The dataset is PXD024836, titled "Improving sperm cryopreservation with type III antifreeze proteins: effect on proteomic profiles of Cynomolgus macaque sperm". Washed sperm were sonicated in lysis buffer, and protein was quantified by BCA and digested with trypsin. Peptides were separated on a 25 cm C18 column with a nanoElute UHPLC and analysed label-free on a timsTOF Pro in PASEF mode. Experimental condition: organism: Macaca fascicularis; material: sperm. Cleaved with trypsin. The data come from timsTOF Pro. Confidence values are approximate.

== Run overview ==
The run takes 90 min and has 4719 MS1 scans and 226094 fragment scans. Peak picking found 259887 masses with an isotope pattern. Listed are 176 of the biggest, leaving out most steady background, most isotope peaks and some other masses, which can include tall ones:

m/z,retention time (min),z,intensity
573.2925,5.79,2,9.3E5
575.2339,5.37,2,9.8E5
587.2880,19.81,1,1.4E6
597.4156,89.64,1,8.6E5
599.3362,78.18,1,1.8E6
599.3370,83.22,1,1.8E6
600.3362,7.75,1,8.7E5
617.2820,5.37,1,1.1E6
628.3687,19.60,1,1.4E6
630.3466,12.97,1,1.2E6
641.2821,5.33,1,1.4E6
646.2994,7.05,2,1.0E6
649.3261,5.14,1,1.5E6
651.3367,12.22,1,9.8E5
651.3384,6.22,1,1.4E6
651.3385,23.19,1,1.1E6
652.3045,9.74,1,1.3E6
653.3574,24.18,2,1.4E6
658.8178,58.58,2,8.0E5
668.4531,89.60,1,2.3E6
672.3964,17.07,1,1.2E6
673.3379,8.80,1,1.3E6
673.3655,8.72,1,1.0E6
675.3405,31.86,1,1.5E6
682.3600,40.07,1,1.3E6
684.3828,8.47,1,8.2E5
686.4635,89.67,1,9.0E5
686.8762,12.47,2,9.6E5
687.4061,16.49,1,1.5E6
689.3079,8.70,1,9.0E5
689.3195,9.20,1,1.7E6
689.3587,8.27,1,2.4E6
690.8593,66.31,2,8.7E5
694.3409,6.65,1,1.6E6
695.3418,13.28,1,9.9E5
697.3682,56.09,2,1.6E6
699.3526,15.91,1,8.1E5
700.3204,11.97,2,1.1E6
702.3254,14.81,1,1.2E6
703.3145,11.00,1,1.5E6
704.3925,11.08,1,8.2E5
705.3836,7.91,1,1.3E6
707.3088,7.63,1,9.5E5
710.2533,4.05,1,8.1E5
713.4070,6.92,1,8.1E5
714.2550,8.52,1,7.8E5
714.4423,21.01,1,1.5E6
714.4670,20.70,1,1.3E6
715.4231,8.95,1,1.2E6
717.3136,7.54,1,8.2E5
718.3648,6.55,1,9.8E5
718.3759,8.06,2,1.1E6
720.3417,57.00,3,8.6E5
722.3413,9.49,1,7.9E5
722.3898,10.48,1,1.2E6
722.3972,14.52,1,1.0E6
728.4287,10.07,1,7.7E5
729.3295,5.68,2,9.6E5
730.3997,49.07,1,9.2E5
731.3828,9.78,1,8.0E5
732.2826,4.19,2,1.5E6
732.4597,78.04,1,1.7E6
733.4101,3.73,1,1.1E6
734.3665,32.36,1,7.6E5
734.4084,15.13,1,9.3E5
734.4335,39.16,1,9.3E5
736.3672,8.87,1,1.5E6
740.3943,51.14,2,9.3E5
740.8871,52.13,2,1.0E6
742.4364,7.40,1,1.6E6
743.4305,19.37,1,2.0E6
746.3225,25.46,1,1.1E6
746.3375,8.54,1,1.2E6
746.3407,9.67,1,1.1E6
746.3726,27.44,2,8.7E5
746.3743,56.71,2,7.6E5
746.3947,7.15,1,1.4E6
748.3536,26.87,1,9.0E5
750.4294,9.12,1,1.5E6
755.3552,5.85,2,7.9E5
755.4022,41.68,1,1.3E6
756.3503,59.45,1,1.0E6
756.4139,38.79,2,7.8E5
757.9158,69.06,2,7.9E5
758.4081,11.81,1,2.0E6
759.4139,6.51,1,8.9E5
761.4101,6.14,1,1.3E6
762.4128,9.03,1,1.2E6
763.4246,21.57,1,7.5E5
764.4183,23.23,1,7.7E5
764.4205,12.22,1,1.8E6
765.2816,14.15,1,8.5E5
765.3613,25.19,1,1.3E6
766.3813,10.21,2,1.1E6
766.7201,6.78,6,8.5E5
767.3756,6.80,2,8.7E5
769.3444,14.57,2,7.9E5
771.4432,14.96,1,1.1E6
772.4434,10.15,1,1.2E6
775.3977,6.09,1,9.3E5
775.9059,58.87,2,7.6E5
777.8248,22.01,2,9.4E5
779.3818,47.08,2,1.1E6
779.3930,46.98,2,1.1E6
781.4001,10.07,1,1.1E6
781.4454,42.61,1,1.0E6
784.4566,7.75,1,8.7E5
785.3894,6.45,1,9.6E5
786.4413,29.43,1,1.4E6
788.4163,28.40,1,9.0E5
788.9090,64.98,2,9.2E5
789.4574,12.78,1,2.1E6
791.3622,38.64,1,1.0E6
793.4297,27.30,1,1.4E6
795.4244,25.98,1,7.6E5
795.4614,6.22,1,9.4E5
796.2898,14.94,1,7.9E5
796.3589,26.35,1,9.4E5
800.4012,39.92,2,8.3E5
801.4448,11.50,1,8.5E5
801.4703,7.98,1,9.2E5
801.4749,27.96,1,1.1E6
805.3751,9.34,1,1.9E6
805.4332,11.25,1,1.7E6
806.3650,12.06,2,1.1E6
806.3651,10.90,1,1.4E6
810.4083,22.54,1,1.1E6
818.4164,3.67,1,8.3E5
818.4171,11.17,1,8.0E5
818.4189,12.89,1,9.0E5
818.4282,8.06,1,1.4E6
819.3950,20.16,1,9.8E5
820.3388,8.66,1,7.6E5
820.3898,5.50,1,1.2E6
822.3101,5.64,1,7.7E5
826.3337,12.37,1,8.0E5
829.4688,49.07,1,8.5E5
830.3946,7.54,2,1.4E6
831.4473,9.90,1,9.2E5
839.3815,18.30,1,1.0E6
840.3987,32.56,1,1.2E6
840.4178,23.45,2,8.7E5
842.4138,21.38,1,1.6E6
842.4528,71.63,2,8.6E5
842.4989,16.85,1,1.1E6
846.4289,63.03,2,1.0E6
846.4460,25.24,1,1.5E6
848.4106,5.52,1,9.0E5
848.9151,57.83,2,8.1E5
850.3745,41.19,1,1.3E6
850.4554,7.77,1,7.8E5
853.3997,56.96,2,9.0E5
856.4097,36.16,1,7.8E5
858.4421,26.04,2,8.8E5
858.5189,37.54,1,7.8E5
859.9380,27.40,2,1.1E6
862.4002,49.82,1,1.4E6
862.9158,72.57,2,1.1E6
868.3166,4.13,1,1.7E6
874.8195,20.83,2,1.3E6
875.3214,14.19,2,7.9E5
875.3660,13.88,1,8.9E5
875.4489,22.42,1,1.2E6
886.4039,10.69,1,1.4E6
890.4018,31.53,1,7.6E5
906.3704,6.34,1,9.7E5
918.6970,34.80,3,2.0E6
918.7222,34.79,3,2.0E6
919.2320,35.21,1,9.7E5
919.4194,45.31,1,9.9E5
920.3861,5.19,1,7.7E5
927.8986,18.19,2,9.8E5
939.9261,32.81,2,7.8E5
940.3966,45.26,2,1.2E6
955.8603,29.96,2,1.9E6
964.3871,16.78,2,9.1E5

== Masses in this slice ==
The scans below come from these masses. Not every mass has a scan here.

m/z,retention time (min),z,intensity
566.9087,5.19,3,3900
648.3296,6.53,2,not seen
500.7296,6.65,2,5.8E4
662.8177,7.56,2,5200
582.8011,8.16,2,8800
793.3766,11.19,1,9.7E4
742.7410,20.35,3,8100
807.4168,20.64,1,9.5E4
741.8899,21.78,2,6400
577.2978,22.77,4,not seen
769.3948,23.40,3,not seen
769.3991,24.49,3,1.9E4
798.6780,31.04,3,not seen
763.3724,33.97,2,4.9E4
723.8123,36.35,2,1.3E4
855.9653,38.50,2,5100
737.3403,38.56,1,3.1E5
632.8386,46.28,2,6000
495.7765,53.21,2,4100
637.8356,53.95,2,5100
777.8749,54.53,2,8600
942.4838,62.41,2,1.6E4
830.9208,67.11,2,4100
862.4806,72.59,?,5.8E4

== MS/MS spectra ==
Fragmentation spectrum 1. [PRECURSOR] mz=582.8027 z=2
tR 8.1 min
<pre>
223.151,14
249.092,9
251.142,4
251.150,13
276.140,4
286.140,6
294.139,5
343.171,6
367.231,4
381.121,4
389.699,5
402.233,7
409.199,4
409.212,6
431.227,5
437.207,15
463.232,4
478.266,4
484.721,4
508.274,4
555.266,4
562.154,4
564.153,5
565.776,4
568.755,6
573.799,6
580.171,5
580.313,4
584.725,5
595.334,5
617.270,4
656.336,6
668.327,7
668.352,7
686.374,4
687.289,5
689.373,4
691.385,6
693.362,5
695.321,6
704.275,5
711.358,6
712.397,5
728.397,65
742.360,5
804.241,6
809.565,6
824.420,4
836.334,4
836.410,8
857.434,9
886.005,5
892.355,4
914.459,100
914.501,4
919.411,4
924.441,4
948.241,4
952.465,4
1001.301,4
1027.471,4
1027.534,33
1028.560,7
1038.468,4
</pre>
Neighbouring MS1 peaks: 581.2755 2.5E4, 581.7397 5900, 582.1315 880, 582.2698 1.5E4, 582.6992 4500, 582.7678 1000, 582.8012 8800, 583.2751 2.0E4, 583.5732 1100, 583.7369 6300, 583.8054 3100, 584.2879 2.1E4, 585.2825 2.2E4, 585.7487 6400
Proposed peptide: HLGEPSLAGQR - 0.85
Peak assignments: 223.151 a2, 251.150 b2, 343.171 y3-NH3, 409.212 a4, 431.227 y4, 437.207 b4, 573.799 parent-H2O 2+, 711.358 y7-NH3, 728.397 y7, 857.434 y8, 914.459 y9, 1027.534 y10

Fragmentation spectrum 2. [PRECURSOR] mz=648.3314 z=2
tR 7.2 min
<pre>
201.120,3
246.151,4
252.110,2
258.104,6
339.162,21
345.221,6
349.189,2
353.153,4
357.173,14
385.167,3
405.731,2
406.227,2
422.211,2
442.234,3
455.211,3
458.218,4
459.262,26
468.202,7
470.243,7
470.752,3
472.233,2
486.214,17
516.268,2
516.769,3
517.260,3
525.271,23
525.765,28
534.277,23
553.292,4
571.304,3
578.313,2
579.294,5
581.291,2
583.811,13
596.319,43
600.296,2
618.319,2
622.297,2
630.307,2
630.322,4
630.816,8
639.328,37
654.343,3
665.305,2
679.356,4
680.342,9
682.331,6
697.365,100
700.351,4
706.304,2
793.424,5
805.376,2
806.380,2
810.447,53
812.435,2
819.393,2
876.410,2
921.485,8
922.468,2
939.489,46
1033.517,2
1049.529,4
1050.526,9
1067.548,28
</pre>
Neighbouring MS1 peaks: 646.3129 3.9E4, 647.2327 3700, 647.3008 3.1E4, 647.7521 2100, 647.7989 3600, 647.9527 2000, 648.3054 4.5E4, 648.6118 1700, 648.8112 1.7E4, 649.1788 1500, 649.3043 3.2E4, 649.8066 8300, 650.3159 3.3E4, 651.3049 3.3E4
Proposed peptide: EVQEITHNVAR - 0.99
Peak assignments: 201.120 a2, 246.151 y2, 258.104 internal-QE, 339.162 b3-H2O, 345.221 y3, 349.189 y6 2+, 353.153 internal-THN, 357.173 b3, 405.731 y7 2+, 422.211 internal-HNVA, 442.234 y4-NH3, 458.218 a4, 459.262 y4, 468.202 b4-H2O, 472.233 internal-QEIT, 486.214 b4, 525.271 y9-H2O 2+, 534.277 y9 2+, 579.294 y5-NH3, 581.291 b5-H2O, 583.811 y10 2+, 596.319 y5, 639.328 parent-H2O 2+, 679.356 y6-H2O, 680.342 y6-NH3, 682.331 b6-H2O, 697.365 y6, 793.424 y7-NH3, 810.447 y7, 819.393 b7-H2O, 921.485 y8-H2O, 922.468 y8-NH3, 939.489 y8, 1049.529 y9-H2O, 1067.548 y9

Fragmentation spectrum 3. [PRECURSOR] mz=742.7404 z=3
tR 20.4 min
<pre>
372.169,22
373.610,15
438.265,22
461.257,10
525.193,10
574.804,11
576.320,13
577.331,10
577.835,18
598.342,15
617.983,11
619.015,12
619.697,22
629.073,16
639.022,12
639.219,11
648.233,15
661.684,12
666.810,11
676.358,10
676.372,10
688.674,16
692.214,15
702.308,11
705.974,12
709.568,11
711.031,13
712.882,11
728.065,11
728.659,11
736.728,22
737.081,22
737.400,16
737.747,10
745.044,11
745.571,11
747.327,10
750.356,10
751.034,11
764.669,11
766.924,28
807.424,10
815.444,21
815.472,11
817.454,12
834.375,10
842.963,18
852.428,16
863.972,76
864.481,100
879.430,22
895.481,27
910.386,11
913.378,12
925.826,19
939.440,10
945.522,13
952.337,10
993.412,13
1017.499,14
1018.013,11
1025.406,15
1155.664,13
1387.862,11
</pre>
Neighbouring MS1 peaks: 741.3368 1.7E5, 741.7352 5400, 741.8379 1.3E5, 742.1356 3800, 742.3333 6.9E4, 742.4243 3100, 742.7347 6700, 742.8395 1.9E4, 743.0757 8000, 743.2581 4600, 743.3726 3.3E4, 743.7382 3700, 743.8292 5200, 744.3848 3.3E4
Proposed peptide: EEIKPPPPPSPPPRPATPPPK - 0.90
Peak assignments: 372.169 b3, 438.265 y4, 577.835 y11 2+, 619.015 y18 3+, 676.372 b6-H2O, 736.728 parent-H2O 3+, 737.081 parent-NH3 3+, 766.924 y15 2+, 815.444 y16 2+, 863.972 y17 2+, 864.481 y17 2+ M+1

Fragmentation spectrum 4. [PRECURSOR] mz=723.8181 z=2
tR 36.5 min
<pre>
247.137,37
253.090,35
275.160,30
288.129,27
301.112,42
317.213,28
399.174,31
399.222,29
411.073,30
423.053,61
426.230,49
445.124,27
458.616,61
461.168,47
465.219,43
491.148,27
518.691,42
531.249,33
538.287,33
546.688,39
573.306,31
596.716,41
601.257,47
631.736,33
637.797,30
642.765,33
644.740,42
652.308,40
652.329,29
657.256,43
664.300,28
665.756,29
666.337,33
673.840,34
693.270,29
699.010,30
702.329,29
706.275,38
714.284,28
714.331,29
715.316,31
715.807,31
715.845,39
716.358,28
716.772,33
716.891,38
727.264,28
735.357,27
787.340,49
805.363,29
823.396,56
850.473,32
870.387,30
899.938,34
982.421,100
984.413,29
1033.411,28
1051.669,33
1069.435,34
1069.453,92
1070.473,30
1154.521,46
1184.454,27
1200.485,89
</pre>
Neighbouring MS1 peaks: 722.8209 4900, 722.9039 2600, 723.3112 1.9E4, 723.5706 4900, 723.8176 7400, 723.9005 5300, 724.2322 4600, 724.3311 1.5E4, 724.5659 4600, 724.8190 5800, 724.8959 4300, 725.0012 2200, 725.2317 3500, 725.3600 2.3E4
Proposed peptide: VFMSC(+57.02)SSDWTVK - 0.90
Peak assignments: 465.219 b4, 715.316 parent-NH3 2+, 735.357 y6, 805.363 y7-NH3, 982.421 y8, 1069.453 y9, 1200.485 y10

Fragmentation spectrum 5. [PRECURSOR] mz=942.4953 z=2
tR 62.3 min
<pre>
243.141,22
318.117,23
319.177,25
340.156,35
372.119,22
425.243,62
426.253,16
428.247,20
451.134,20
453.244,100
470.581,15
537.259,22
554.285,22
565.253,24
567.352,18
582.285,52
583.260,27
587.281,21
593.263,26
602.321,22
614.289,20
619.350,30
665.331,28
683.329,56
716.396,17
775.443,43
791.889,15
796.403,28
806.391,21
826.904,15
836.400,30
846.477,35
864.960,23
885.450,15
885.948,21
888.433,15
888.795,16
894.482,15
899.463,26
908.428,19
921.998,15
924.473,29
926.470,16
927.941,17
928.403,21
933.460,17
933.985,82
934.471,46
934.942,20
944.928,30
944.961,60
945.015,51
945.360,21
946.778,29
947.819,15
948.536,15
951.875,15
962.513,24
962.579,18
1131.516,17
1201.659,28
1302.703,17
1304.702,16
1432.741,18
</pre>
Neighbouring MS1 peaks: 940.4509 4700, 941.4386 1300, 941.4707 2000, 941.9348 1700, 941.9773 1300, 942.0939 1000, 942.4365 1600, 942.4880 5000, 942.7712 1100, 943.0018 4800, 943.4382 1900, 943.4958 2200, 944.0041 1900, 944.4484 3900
Proposed peptide: PQNIETLQNAGVM(+15.99)ALLR - 0.60; alternatively PQNIETLQNAGVMSLLR - 0.25
Peak assignments, assuming the first: 340.156 b3, 425.243 a4, 453.244 b4, 554.285 a5, 565.253 b5-NH3, 582.285 b5, 602.321 y5-NH3, 619.350 y5, 665.331 b6-H2O, 683.329 b6, 775.443 y7, 796.403 b7, 846.477 y8, 885.450 y16-NH3 2+, 885.948 y16-NH3 2+ M+1, 924.473 b8, 933.985 parent-NH3 2+, 1201.659 y11, 1302.703 y12

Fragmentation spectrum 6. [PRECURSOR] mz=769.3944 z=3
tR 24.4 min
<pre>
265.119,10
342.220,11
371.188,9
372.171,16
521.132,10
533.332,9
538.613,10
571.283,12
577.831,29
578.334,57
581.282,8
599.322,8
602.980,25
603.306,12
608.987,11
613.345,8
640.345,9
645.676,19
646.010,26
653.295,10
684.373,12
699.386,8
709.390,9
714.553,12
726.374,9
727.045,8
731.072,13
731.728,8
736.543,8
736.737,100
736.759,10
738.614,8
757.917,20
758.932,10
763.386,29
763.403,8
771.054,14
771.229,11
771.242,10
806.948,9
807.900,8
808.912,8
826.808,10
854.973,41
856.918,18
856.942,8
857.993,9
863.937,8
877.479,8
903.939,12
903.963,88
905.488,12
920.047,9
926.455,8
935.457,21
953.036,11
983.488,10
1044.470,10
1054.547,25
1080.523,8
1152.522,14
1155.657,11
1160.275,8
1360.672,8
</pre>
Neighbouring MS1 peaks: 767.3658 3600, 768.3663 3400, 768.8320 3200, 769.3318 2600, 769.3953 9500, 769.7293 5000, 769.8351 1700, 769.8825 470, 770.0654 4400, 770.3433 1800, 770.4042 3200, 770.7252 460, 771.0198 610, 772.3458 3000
Relative to scan 3, the neutral mass is about 79.96 Da heavier. Recurring here: scan 3's b3 and y11 2+. Moved by the same mass, divided by the ion's charge: that scan's y17 2+ to 903.963, y18 3+ to 645.676.
Proposed peptide: EEIKPPPPPS(+79.97)PPPRPATPPPK - 0.65
Peak assignments: 372.171 b3, 577.831 y11 2+, 645.676 y18 3+, 646.010 y18 3+ M+1, 709.390 y14-H3PO4 2+, 736.737 parent-H3PO4 3+, 757.917 y15-H3PO4 2+, 763.403 parent-H2O 3+, 854.973 y17-H3PO4 2+, 903.963 y17 2+, 926.455 b17-NH3 2+, 983.488 b18 2+, 1054.547 b10-H3PO4, 1080.523 b20 2+, 1152.522 b10

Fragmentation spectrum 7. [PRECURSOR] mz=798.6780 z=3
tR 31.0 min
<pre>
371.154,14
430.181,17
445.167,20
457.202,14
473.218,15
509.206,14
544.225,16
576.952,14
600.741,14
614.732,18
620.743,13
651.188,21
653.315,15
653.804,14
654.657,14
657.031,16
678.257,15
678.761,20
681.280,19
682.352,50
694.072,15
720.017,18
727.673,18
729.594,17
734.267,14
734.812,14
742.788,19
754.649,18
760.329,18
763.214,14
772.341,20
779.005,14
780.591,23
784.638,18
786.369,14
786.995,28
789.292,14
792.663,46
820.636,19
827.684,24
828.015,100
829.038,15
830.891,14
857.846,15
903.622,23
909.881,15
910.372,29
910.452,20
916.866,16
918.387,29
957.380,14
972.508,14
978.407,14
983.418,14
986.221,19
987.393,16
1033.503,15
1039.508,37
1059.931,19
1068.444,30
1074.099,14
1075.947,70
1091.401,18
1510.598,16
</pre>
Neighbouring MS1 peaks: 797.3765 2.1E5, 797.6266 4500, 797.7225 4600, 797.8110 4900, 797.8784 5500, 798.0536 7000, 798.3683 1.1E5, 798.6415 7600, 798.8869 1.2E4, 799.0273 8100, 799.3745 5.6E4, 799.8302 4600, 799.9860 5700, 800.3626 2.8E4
Proposed peptide: DKGEEQC(+57.02)QDHQELDFISGMK - 0.60
Peak assignments: 430.181 b4, 509.206 internal-QDHQ, 678.257 b11 2+, 678.761 b11 2+ M+1, 682.352 y6, 734.267 b12-NH3 2+, 742.788 b12 2+, 760.329 y19 3+, 792.663 parent-H2O 3+, 909.881 y15-NH3 2+, 910.452 y8, 918.387 y15 2+, 957.380 b8-H2O, 978.407 b16-NH3 2+, 1039.508 y9, 1075.947 y18 2+

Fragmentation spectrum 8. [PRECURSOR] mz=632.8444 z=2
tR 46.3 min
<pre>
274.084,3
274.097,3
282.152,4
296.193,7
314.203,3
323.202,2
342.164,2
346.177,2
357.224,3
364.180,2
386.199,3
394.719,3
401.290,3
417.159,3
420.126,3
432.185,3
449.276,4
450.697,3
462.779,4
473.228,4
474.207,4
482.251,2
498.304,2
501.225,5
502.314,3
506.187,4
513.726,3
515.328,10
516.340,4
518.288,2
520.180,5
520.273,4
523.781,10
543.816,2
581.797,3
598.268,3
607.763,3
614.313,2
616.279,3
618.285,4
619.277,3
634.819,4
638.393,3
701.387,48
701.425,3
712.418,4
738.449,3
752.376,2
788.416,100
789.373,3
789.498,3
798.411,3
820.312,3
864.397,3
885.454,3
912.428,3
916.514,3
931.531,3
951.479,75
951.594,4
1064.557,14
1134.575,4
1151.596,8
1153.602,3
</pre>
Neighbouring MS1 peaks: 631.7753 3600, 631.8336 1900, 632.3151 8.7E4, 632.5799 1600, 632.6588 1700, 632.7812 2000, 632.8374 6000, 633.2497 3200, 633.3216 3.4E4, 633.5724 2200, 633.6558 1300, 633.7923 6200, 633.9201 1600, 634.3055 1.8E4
Proposed peptide: LSLYSGENLLR - 0.99
Peak assignments: 296.193 b3-H2O, 314.203 b3, 364.180 internal-SLY, 386.199 y7-NH3 2+, 394.719 y7 2+, 401.290 y3, 498.304 y4-NH3, 515.328 y4, 523.781 y9-H2O 2+, 701.387 y6, 788.416 y7, 864.397 b8, 951.479 y8, 1064.557 y9, 1134.575 y10-NH3, 1151.596 y10

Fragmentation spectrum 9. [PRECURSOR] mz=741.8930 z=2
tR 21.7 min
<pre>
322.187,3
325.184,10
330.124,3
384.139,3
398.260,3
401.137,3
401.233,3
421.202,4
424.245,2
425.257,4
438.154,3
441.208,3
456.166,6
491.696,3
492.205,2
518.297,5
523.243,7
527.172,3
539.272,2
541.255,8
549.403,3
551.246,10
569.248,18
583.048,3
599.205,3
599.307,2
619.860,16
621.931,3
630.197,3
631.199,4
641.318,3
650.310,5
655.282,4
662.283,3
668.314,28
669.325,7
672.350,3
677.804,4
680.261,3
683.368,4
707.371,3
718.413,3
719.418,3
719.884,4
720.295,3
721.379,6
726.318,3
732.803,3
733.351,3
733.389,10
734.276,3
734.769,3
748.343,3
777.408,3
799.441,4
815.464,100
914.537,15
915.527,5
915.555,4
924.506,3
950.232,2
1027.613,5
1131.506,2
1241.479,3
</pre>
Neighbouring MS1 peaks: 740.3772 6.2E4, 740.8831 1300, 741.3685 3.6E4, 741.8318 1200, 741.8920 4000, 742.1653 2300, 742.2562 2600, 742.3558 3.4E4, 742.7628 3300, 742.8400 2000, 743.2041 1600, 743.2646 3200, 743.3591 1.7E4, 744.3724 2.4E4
Proposed peptide: EDPNLVPSITNKR - 0.99
Peak assignments: 325.184 internal-PNL, 438.154 b4-H2O, 456.166 b4, 518.297 y4, 541.255 a5, 551.246 b5-H2O, 569.248 b5, 619.860 y11 2+, 650.310 b6-H2O, 668.314 b6, 718.413 y6, 748.343 b7-NH3, 815.464 y7, 914.537 y8, 1027.613 y9

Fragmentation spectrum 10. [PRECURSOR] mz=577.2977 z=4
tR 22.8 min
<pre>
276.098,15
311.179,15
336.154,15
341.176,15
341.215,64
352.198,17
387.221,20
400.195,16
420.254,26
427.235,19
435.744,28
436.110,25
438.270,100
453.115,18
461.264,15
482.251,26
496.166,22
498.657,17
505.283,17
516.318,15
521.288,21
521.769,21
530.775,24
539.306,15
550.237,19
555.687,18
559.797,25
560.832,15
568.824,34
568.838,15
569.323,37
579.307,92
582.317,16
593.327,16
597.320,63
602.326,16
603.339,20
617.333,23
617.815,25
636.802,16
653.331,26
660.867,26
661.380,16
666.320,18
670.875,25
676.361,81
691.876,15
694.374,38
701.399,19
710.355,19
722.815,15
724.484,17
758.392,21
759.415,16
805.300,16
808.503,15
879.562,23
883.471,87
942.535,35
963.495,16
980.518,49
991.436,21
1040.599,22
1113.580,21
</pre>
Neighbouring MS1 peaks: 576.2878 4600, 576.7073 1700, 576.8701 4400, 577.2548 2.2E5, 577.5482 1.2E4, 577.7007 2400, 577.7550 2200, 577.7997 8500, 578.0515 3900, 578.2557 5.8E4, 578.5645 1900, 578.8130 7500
Proposed peptide: EEIKPPPPPSPPPRPAT(+79.97)PPPK - 0.45; alternatively EEIKPPPPPS(+79.97)PPPRPATPPPK - 0.20
Peak assignments, assuming the first: 341.215 y3, 435.744 b8-H2O 2+, 438.270 y4, 482.251 b4-H2O, 568.838 y11-H3PO4 2+, 569.323 a5, 579.307 b5-H2O, 597.320 b5, 617.815 y11 2+, 660.867 y13-H3PO4 2+, 676.361 b6-H2O, 694.374 b6, 758.392 y14 2+, 942.535 y9-H3PO4

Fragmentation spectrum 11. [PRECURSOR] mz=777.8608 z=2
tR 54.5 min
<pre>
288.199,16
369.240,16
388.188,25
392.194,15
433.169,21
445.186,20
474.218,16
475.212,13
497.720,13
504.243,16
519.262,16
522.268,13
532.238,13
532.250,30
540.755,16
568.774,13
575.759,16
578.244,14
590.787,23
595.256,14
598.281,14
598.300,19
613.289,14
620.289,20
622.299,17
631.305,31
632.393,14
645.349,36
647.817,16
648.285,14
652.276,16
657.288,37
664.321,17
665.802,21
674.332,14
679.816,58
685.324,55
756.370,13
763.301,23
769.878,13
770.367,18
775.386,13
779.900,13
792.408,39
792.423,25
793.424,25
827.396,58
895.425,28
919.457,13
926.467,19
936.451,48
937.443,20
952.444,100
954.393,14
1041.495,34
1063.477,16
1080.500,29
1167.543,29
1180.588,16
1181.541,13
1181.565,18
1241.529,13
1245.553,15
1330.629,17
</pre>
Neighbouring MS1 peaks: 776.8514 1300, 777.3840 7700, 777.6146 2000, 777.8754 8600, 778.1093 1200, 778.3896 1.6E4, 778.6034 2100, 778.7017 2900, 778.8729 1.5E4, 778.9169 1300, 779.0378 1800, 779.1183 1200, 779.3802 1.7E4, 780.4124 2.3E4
Proposed peptide: (-18.01)-ELYSQC(+57.02)FDELIR - 0.70
Peak assignments: 288.199 y2, 388.188 b3, 475.212 b4, 532.250 y8-NH3 2+, 540.755 y8 2+, 575.759 y9-NH3 2+, 645.349 y5, 657.288 y10-NH3 2+, 665.802 y10 2+, 763.301 b6, 775.386 y6-NH3, 792.423 y6, 793.424 y6 M+1, 952.444 y7, 1063.477 y8-NH3, 1080.500 y8, 1167.543 y9

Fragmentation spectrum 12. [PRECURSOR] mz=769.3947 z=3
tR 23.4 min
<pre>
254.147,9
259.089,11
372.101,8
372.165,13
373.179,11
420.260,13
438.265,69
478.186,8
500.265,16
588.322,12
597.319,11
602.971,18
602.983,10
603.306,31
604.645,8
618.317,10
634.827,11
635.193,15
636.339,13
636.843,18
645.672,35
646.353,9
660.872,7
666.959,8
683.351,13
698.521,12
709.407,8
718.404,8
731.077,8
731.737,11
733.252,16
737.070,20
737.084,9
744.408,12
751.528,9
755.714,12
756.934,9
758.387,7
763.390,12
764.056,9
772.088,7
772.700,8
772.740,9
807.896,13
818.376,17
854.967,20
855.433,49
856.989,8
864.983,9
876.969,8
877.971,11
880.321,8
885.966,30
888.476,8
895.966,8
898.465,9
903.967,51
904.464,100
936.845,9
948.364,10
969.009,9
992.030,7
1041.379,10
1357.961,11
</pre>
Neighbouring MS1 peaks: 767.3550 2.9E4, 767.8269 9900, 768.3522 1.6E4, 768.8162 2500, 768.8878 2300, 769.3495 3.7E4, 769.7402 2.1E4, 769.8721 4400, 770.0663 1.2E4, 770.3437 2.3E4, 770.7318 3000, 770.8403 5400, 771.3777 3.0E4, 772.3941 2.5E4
Compared with scan 3, the neutral mass is about 79.96 Da heavier. Shared peaks include that scan's b3 and y4. Shifted by that mass, divided by the ion's charge: that scan's y16 2+ to 855.433, y17 2+ to 903.967, y18 3+ to 645.672.
Proposed peptide: EEIKPPPPPSPPPRPAT(+79.97)PPPK - 0.55; alternatively EEIKPPPPPS(+79.97)PPPRPATPPPK - 0.30
Peak assignments, assuming the first: 259.089 b2, 372.165 b3, 438.265 y4, 500.265 b4, 597.319 b5, 645.672 y18 3+, 660.872 y13-H3PO4 2+, 709.407 y14-H3PO4 2+, 758.387 y14 2+, 763.390 parent-H2O 3+, 854.967 y17-H3PO4 2+, 855.433 y16 2+, 885.966 b17-H3PO4 2+, 888.476 b8, 903.967 y17 2+, 904.464 y17 2+ M+1

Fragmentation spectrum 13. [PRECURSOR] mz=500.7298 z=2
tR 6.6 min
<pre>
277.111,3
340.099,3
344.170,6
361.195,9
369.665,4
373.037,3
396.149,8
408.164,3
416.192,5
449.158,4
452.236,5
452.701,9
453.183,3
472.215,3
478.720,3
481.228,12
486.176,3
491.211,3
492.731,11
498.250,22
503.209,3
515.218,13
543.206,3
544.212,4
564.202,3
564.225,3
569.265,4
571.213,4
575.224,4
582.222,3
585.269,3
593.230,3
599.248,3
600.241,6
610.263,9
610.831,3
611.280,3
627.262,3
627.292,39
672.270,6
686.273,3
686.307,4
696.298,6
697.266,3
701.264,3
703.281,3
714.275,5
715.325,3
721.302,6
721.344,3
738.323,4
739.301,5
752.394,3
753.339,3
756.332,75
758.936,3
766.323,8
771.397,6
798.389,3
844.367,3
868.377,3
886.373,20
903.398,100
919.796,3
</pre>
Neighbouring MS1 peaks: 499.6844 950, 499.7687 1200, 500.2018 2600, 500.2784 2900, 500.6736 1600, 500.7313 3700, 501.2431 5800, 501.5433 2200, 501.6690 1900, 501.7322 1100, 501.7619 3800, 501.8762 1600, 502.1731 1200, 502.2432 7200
Proposed peptide: PFEEHWR - 0.99
Peak assignments: 344.170 y2-NH3, 361.195 y2, 369.665 y5-H2O 2+, 396.149 internal-EEH, 453.183 internal-EHW, 481.228 y3-NH3, 498.250 y3, 503.209 b4, 582.222 internal-EEHW, 610.263 y4-NH3, 627.292 y4, 738.323 y5-H2O, 739.301 y5-NH3, 756.332 y5, 886.373 y6-NH3, 903.398 y6

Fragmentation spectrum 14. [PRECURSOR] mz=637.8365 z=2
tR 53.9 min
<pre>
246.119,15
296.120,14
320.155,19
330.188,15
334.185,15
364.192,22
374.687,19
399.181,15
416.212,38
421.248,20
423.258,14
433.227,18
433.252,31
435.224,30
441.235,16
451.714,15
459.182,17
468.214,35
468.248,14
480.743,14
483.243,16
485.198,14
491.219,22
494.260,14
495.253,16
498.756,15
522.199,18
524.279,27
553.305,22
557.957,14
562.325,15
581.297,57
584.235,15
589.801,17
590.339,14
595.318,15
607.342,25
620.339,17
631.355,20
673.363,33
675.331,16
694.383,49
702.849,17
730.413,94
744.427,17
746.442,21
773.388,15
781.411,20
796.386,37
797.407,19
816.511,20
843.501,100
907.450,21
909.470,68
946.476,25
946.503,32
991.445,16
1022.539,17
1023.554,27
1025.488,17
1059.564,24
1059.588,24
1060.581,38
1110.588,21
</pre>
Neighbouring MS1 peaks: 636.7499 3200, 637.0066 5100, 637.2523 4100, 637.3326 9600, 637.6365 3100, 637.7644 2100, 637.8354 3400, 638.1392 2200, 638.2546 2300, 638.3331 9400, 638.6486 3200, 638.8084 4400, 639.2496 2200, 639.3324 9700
Proposed peptide: TNLSSVHGILSF - 0.99
Peak assignments: 399.181 b4-NH3, 416.212 b4, 673.363 y6, 796.386 b8, 909.470 b9, 946.503 y9, 1022.539 b10, 1059.588 y10

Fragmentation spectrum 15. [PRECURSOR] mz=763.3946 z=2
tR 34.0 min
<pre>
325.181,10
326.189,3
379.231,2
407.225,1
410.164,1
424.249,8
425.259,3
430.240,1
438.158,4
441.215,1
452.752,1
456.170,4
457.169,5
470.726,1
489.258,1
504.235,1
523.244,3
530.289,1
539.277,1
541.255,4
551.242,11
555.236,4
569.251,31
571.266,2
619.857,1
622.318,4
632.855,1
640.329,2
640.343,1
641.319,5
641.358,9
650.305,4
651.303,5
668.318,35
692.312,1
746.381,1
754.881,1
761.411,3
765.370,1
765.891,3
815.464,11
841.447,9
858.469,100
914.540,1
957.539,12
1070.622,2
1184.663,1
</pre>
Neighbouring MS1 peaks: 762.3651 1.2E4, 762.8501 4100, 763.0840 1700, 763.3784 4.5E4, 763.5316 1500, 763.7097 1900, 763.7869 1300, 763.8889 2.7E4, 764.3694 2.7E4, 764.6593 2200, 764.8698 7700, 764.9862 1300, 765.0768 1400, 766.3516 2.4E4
Compared with scan 9, the neutral mass is about 43.00 Da heavier. Shared peaks include scan 9's b4, b5 and b6. Shifted by that mass, divided by the ion's charge: scan 9's y7 to 858.469, y8 to 957.539, y9 to 1070.622, y11 2+ to 641.358.
Proposed peptide: EDPNLVPSITNK(+43.01)R - 0.85
Peak assignments: 325.181 internal-PNL, 424.249 internal-PNLV, 438.158 b4-H2O, 456.170 b4, 541.255 a5, 551.242 b5-H2O, 569.251 b5, 641.358 y11 2+, 650.305 b6-H2O, 668.318 b6, 754.881 parent-NH3 2+, 765.370 b7, 841.447 y7-NH3, 858.469 y7, 957.539 y8, 1070.622 y9, 1184.663 y10

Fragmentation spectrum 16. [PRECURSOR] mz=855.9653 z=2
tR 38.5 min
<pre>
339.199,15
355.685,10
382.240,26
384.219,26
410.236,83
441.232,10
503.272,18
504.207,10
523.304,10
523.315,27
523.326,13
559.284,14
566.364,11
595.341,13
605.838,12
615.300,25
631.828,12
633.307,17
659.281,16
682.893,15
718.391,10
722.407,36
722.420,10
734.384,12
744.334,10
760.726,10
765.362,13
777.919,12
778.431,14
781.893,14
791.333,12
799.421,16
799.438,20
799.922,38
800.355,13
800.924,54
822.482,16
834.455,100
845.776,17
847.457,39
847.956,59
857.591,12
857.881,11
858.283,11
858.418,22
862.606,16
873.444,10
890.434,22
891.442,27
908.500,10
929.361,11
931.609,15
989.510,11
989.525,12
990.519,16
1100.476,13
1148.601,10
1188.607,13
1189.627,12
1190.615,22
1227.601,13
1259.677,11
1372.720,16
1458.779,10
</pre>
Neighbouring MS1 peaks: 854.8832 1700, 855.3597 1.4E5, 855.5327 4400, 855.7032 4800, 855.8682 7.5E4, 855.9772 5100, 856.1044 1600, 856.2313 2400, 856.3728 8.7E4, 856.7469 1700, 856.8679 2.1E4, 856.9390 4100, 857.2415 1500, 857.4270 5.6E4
Proposed peptide: IPQAIAQVSK(+43.01)EAGVEK - 0.30
Peak assignments: 339.199 b3, 382.240 a4, 384.219 internal-QAIA, 410.236 b4, 503.272 y5, 523.326 b5, 559.284 y10 2+, 615.300 y6-NH3, 631.828 b12-NH3 2+, 718.391 b14 2+, 722.420 b7, 799.438 y15 2+, 847.457 parent-NH3 2+, 847.956 parent-NH3 2+ M+1, 873.444 y8-NH3, 890.434 y8, 908.500 b9, 989.525 y9, 1188.607 y11, 1372.720 y13

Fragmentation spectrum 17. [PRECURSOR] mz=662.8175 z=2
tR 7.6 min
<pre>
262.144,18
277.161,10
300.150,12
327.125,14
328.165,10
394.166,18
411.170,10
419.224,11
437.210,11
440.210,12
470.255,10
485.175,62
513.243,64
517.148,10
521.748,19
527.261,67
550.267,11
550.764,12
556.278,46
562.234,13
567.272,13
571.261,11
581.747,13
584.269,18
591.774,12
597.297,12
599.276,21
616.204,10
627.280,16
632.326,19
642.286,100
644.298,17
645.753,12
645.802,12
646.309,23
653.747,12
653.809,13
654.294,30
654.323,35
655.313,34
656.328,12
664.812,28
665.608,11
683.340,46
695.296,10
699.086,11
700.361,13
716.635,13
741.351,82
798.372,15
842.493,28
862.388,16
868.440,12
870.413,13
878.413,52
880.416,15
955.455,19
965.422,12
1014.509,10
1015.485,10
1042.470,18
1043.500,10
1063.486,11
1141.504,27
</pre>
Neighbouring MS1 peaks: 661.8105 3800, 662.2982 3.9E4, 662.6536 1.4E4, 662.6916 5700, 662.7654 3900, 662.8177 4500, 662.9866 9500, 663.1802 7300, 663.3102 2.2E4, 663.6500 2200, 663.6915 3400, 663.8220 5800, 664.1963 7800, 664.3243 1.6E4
Proposed peptide: RTYYVDHNTR - 0.30
Peak assignments: 527.261 y4, 556.278 a4, 584.269 b4, 642.286 y5, 653.809 parent-H2O 2+, 654.294 parent-NH3 2+, 683.340 b5, 741.351 y6, 798.372 b6

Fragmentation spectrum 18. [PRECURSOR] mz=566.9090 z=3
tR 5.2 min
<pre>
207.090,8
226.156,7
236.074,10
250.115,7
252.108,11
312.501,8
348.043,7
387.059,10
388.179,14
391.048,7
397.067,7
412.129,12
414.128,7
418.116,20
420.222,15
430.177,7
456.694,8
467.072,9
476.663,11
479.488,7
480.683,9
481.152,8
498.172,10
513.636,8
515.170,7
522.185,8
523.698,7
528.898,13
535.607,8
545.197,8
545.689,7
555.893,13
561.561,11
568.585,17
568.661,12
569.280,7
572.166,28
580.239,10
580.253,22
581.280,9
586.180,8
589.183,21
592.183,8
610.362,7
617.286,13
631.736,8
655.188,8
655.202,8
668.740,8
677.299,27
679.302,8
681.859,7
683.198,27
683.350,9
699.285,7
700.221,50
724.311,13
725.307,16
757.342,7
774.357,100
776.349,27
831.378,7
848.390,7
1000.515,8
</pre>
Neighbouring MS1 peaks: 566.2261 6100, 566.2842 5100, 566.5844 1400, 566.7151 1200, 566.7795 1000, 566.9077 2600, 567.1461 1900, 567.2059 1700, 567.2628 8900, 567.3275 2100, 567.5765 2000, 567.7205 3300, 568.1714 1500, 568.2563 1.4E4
Proposed peptide: NHC(+57.02)C(+57.02)QPKPPC(+57.02)C(+57.02)IK - 0.99
Peak assignments: 252.108 b2, 412.129 b3, 418.116 internal-PC(+57.02)C(+57.02), 420.222 y3, 515.170 internal-PPC(+57.02)C(+57.02), 528.898 y12 3+, 572.166 b4, 580.253 y4, 586.180 internal-HC(+57.02)C(+57.02)Q, 631.736 b10-NH3 2+, 677.299 y5, 683.198 b5-NH3, 700.221 b5, 724.311 y11 2+, 774.357 y6

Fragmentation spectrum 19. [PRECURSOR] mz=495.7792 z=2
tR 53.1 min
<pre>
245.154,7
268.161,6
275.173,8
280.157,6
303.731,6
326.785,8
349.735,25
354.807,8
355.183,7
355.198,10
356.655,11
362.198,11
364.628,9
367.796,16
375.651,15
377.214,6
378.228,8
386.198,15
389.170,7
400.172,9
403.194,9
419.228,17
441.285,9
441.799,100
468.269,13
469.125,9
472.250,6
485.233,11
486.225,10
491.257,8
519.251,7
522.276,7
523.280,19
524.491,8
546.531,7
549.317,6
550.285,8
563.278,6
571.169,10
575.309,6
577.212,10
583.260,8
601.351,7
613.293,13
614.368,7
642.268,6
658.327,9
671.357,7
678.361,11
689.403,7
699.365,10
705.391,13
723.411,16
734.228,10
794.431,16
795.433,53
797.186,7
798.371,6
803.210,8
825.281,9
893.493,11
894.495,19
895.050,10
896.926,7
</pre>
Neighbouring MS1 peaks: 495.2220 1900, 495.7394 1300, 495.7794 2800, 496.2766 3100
Proposed peptide: PVASLFTQK - 0.80
Peak assignments: 268.161 b3, 275.173 y2, 355.198 b4, 362.198 y6 2+, 468.269 b5, 523.280 y4, 705.391 y6-H2O, 723.411 y6, 794.431 y7, 893.493 y8

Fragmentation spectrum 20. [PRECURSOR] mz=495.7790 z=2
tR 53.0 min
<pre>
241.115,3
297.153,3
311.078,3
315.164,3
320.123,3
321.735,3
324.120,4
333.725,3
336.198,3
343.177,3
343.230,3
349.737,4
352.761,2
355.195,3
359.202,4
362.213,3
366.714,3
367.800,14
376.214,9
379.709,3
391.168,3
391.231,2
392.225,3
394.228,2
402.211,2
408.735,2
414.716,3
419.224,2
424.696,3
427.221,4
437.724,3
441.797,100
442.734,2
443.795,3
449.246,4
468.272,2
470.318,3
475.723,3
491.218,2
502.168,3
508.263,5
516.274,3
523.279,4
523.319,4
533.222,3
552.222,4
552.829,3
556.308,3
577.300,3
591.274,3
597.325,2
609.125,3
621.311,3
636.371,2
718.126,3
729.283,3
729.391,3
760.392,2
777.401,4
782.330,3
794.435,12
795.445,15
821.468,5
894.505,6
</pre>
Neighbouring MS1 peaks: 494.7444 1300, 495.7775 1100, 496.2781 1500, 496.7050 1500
Proposed peptide: PVASLFTQK - 0.60
Peak assignments: 355.195 b4, 376.214 y3, 468.272 b5, 523.279 y4, 597.325 b6-H2O, 636.371 y5, 777.401 y7-NH3, 794.435 y7

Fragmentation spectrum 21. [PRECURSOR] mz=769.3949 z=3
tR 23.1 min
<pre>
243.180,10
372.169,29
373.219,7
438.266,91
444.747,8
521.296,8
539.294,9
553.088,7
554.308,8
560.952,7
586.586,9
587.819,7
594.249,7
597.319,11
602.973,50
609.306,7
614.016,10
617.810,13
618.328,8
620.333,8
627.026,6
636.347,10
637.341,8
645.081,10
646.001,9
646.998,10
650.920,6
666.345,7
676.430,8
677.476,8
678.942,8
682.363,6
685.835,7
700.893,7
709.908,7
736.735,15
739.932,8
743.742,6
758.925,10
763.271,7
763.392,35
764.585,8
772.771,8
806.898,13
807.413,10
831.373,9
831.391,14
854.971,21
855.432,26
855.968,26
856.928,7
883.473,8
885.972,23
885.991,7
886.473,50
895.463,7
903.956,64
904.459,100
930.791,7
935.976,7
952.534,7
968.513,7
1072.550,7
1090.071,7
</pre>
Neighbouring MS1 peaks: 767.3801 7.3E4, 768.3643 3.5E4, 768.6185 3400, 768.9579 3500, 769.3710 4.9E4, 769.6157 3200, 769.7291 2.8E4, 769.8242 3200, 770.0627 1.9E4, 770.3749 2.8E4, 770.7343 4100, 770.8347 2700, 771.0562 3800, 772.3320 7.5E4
Relative to scan 3, this peptide measures about 79.96 Da heavier. Recurring here: scan 3's b3 and y4. Moved by the same mass, divided by the ion's charge: that scan's y11 2+ to 617.810, y15 2+ to 806.898, y16 2+ to 855.432, y17 2+ to 903.956.
Proposed peptide: EEIKPPPPPSPPPRPAT(+79.97)PPPK - 0.85
Peak assignments: 372.169 b3, 438.266 y4, 444.747 b8 2+, 521.296 y5-H3PO4, 597.319 b5, 609.306 y11-NH3 2+, 617.810 y11 2+, 682.363 b13 2+, 736.735 parent-H3PO4 3+, 763.392 parent-H2O 3+, 806.898 y15 2+, 854.971 y17-H3PO4 2+, 855.432 y16 2+, 885.972 b17-H3PO4 2+, 895.463 y17-NH3 2+, 903.956 y17 2+, 904.459 y17 2+ M+1, 968.513 b9-NH3, 1072.550 b10

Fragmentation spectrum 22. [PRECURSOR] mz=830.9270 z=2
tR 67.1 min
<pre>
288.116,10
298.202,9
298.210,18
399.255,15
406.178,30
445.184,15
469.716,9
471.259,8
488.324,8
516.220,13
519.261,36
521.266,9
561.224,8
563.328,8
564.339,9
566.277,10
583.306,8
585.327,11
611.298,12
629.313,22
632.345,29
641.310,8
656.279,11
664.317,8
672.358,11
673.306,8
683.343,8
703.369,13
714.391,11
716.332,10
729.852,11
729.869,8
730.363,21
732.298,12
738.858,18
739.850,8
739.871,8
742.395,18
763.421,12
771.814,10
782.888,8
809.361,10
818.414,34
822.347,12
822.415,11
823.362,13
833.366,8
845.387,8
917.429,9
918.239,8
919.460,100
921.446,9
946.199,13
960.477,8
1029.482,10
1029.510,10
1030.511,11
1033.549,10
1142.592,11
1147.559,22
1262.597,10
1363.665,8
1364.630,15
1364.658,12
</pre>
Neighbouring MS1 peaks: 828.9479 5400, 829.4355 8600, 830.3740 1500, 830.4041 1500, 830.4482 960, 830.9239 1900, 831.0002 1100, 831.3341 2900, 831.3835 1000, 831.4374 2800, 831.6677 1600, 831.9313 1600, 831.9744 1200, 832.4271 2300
Proposed peptide: ALITDDLTDAIIC(+57.02)AR - 0.99
Peak assignments: 288.116 internal-TDA, 298.210 b3, 399.255 b4, 406.178 y3, 519.261 y4, 611.298 b6-H2O, 629.313 b6, 632.345 y5, 729.869 y13-H2O 2+, 730.363 y13-NH3 2+, 738.858 y13 2+, 742.395 b7, 818.414 y7, 822.415 parent-NH3 2+, 919.460 y8, 1029.510 b10, 1030.511 b10 M+1, 1142.592 b11, 1147.559 y10, 1262.597 y11, 1363.665 y12, 1364.658 y12 M+1

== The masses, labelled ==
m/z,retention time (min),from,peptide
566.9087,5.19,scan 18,NHC(+57.02)C(+57.02)QPKPPC(+57.02)C(+57.02)IK
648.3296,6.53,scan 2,EVQEITHNVAR
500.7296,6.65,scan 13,PFEEHWR
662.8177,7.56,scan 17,RTYYVDHNTR (only a guess)
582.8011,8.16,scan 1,HLGEPSLAGQR
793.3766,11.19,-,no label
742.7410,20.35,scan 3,EEIKPPPPPSPPPRPATPPPK
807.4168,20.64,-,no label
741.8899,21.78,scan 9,EDPNLVPSITNKR
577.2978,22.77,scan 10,EEIKPPPPPSPPPRPAT(+79.97)PPPK (only a guess)
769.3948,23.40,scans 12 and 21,EEIKPPPPPSPPPRPAT(+79.97)PPPK
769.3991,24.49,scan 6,EEIKPPPPPS(+79.97)PPPRPATPPPK (uncertain)
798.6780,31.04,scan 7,DKGEEQC(+57.02)QDHQELDFISGMK (uncertain)
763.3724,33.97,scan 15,EDPNLVPSITNK(+43.01)R
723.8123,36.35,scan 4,VFMSC(+57.02)SSDWTVK
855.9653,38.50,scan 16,IPQAIAQVSK(+43.01)EAGVEK (only a guess)
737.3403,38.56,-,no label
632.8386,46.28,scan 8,LSLYSGENLLR
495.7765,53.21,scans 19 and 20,PVASLFTQK (uncertain)
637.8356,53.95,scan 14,TNLSSVHGILSF
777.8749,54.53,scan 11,(-18.01)-ELYSQC(+57.02)FDELIR (uncertain)
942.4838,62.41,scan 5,PQNIETLQNAGVM(+15.99)ALLR (uncertain)
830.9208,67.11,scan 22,ALITDDLTDAIIC(+57.02)AR
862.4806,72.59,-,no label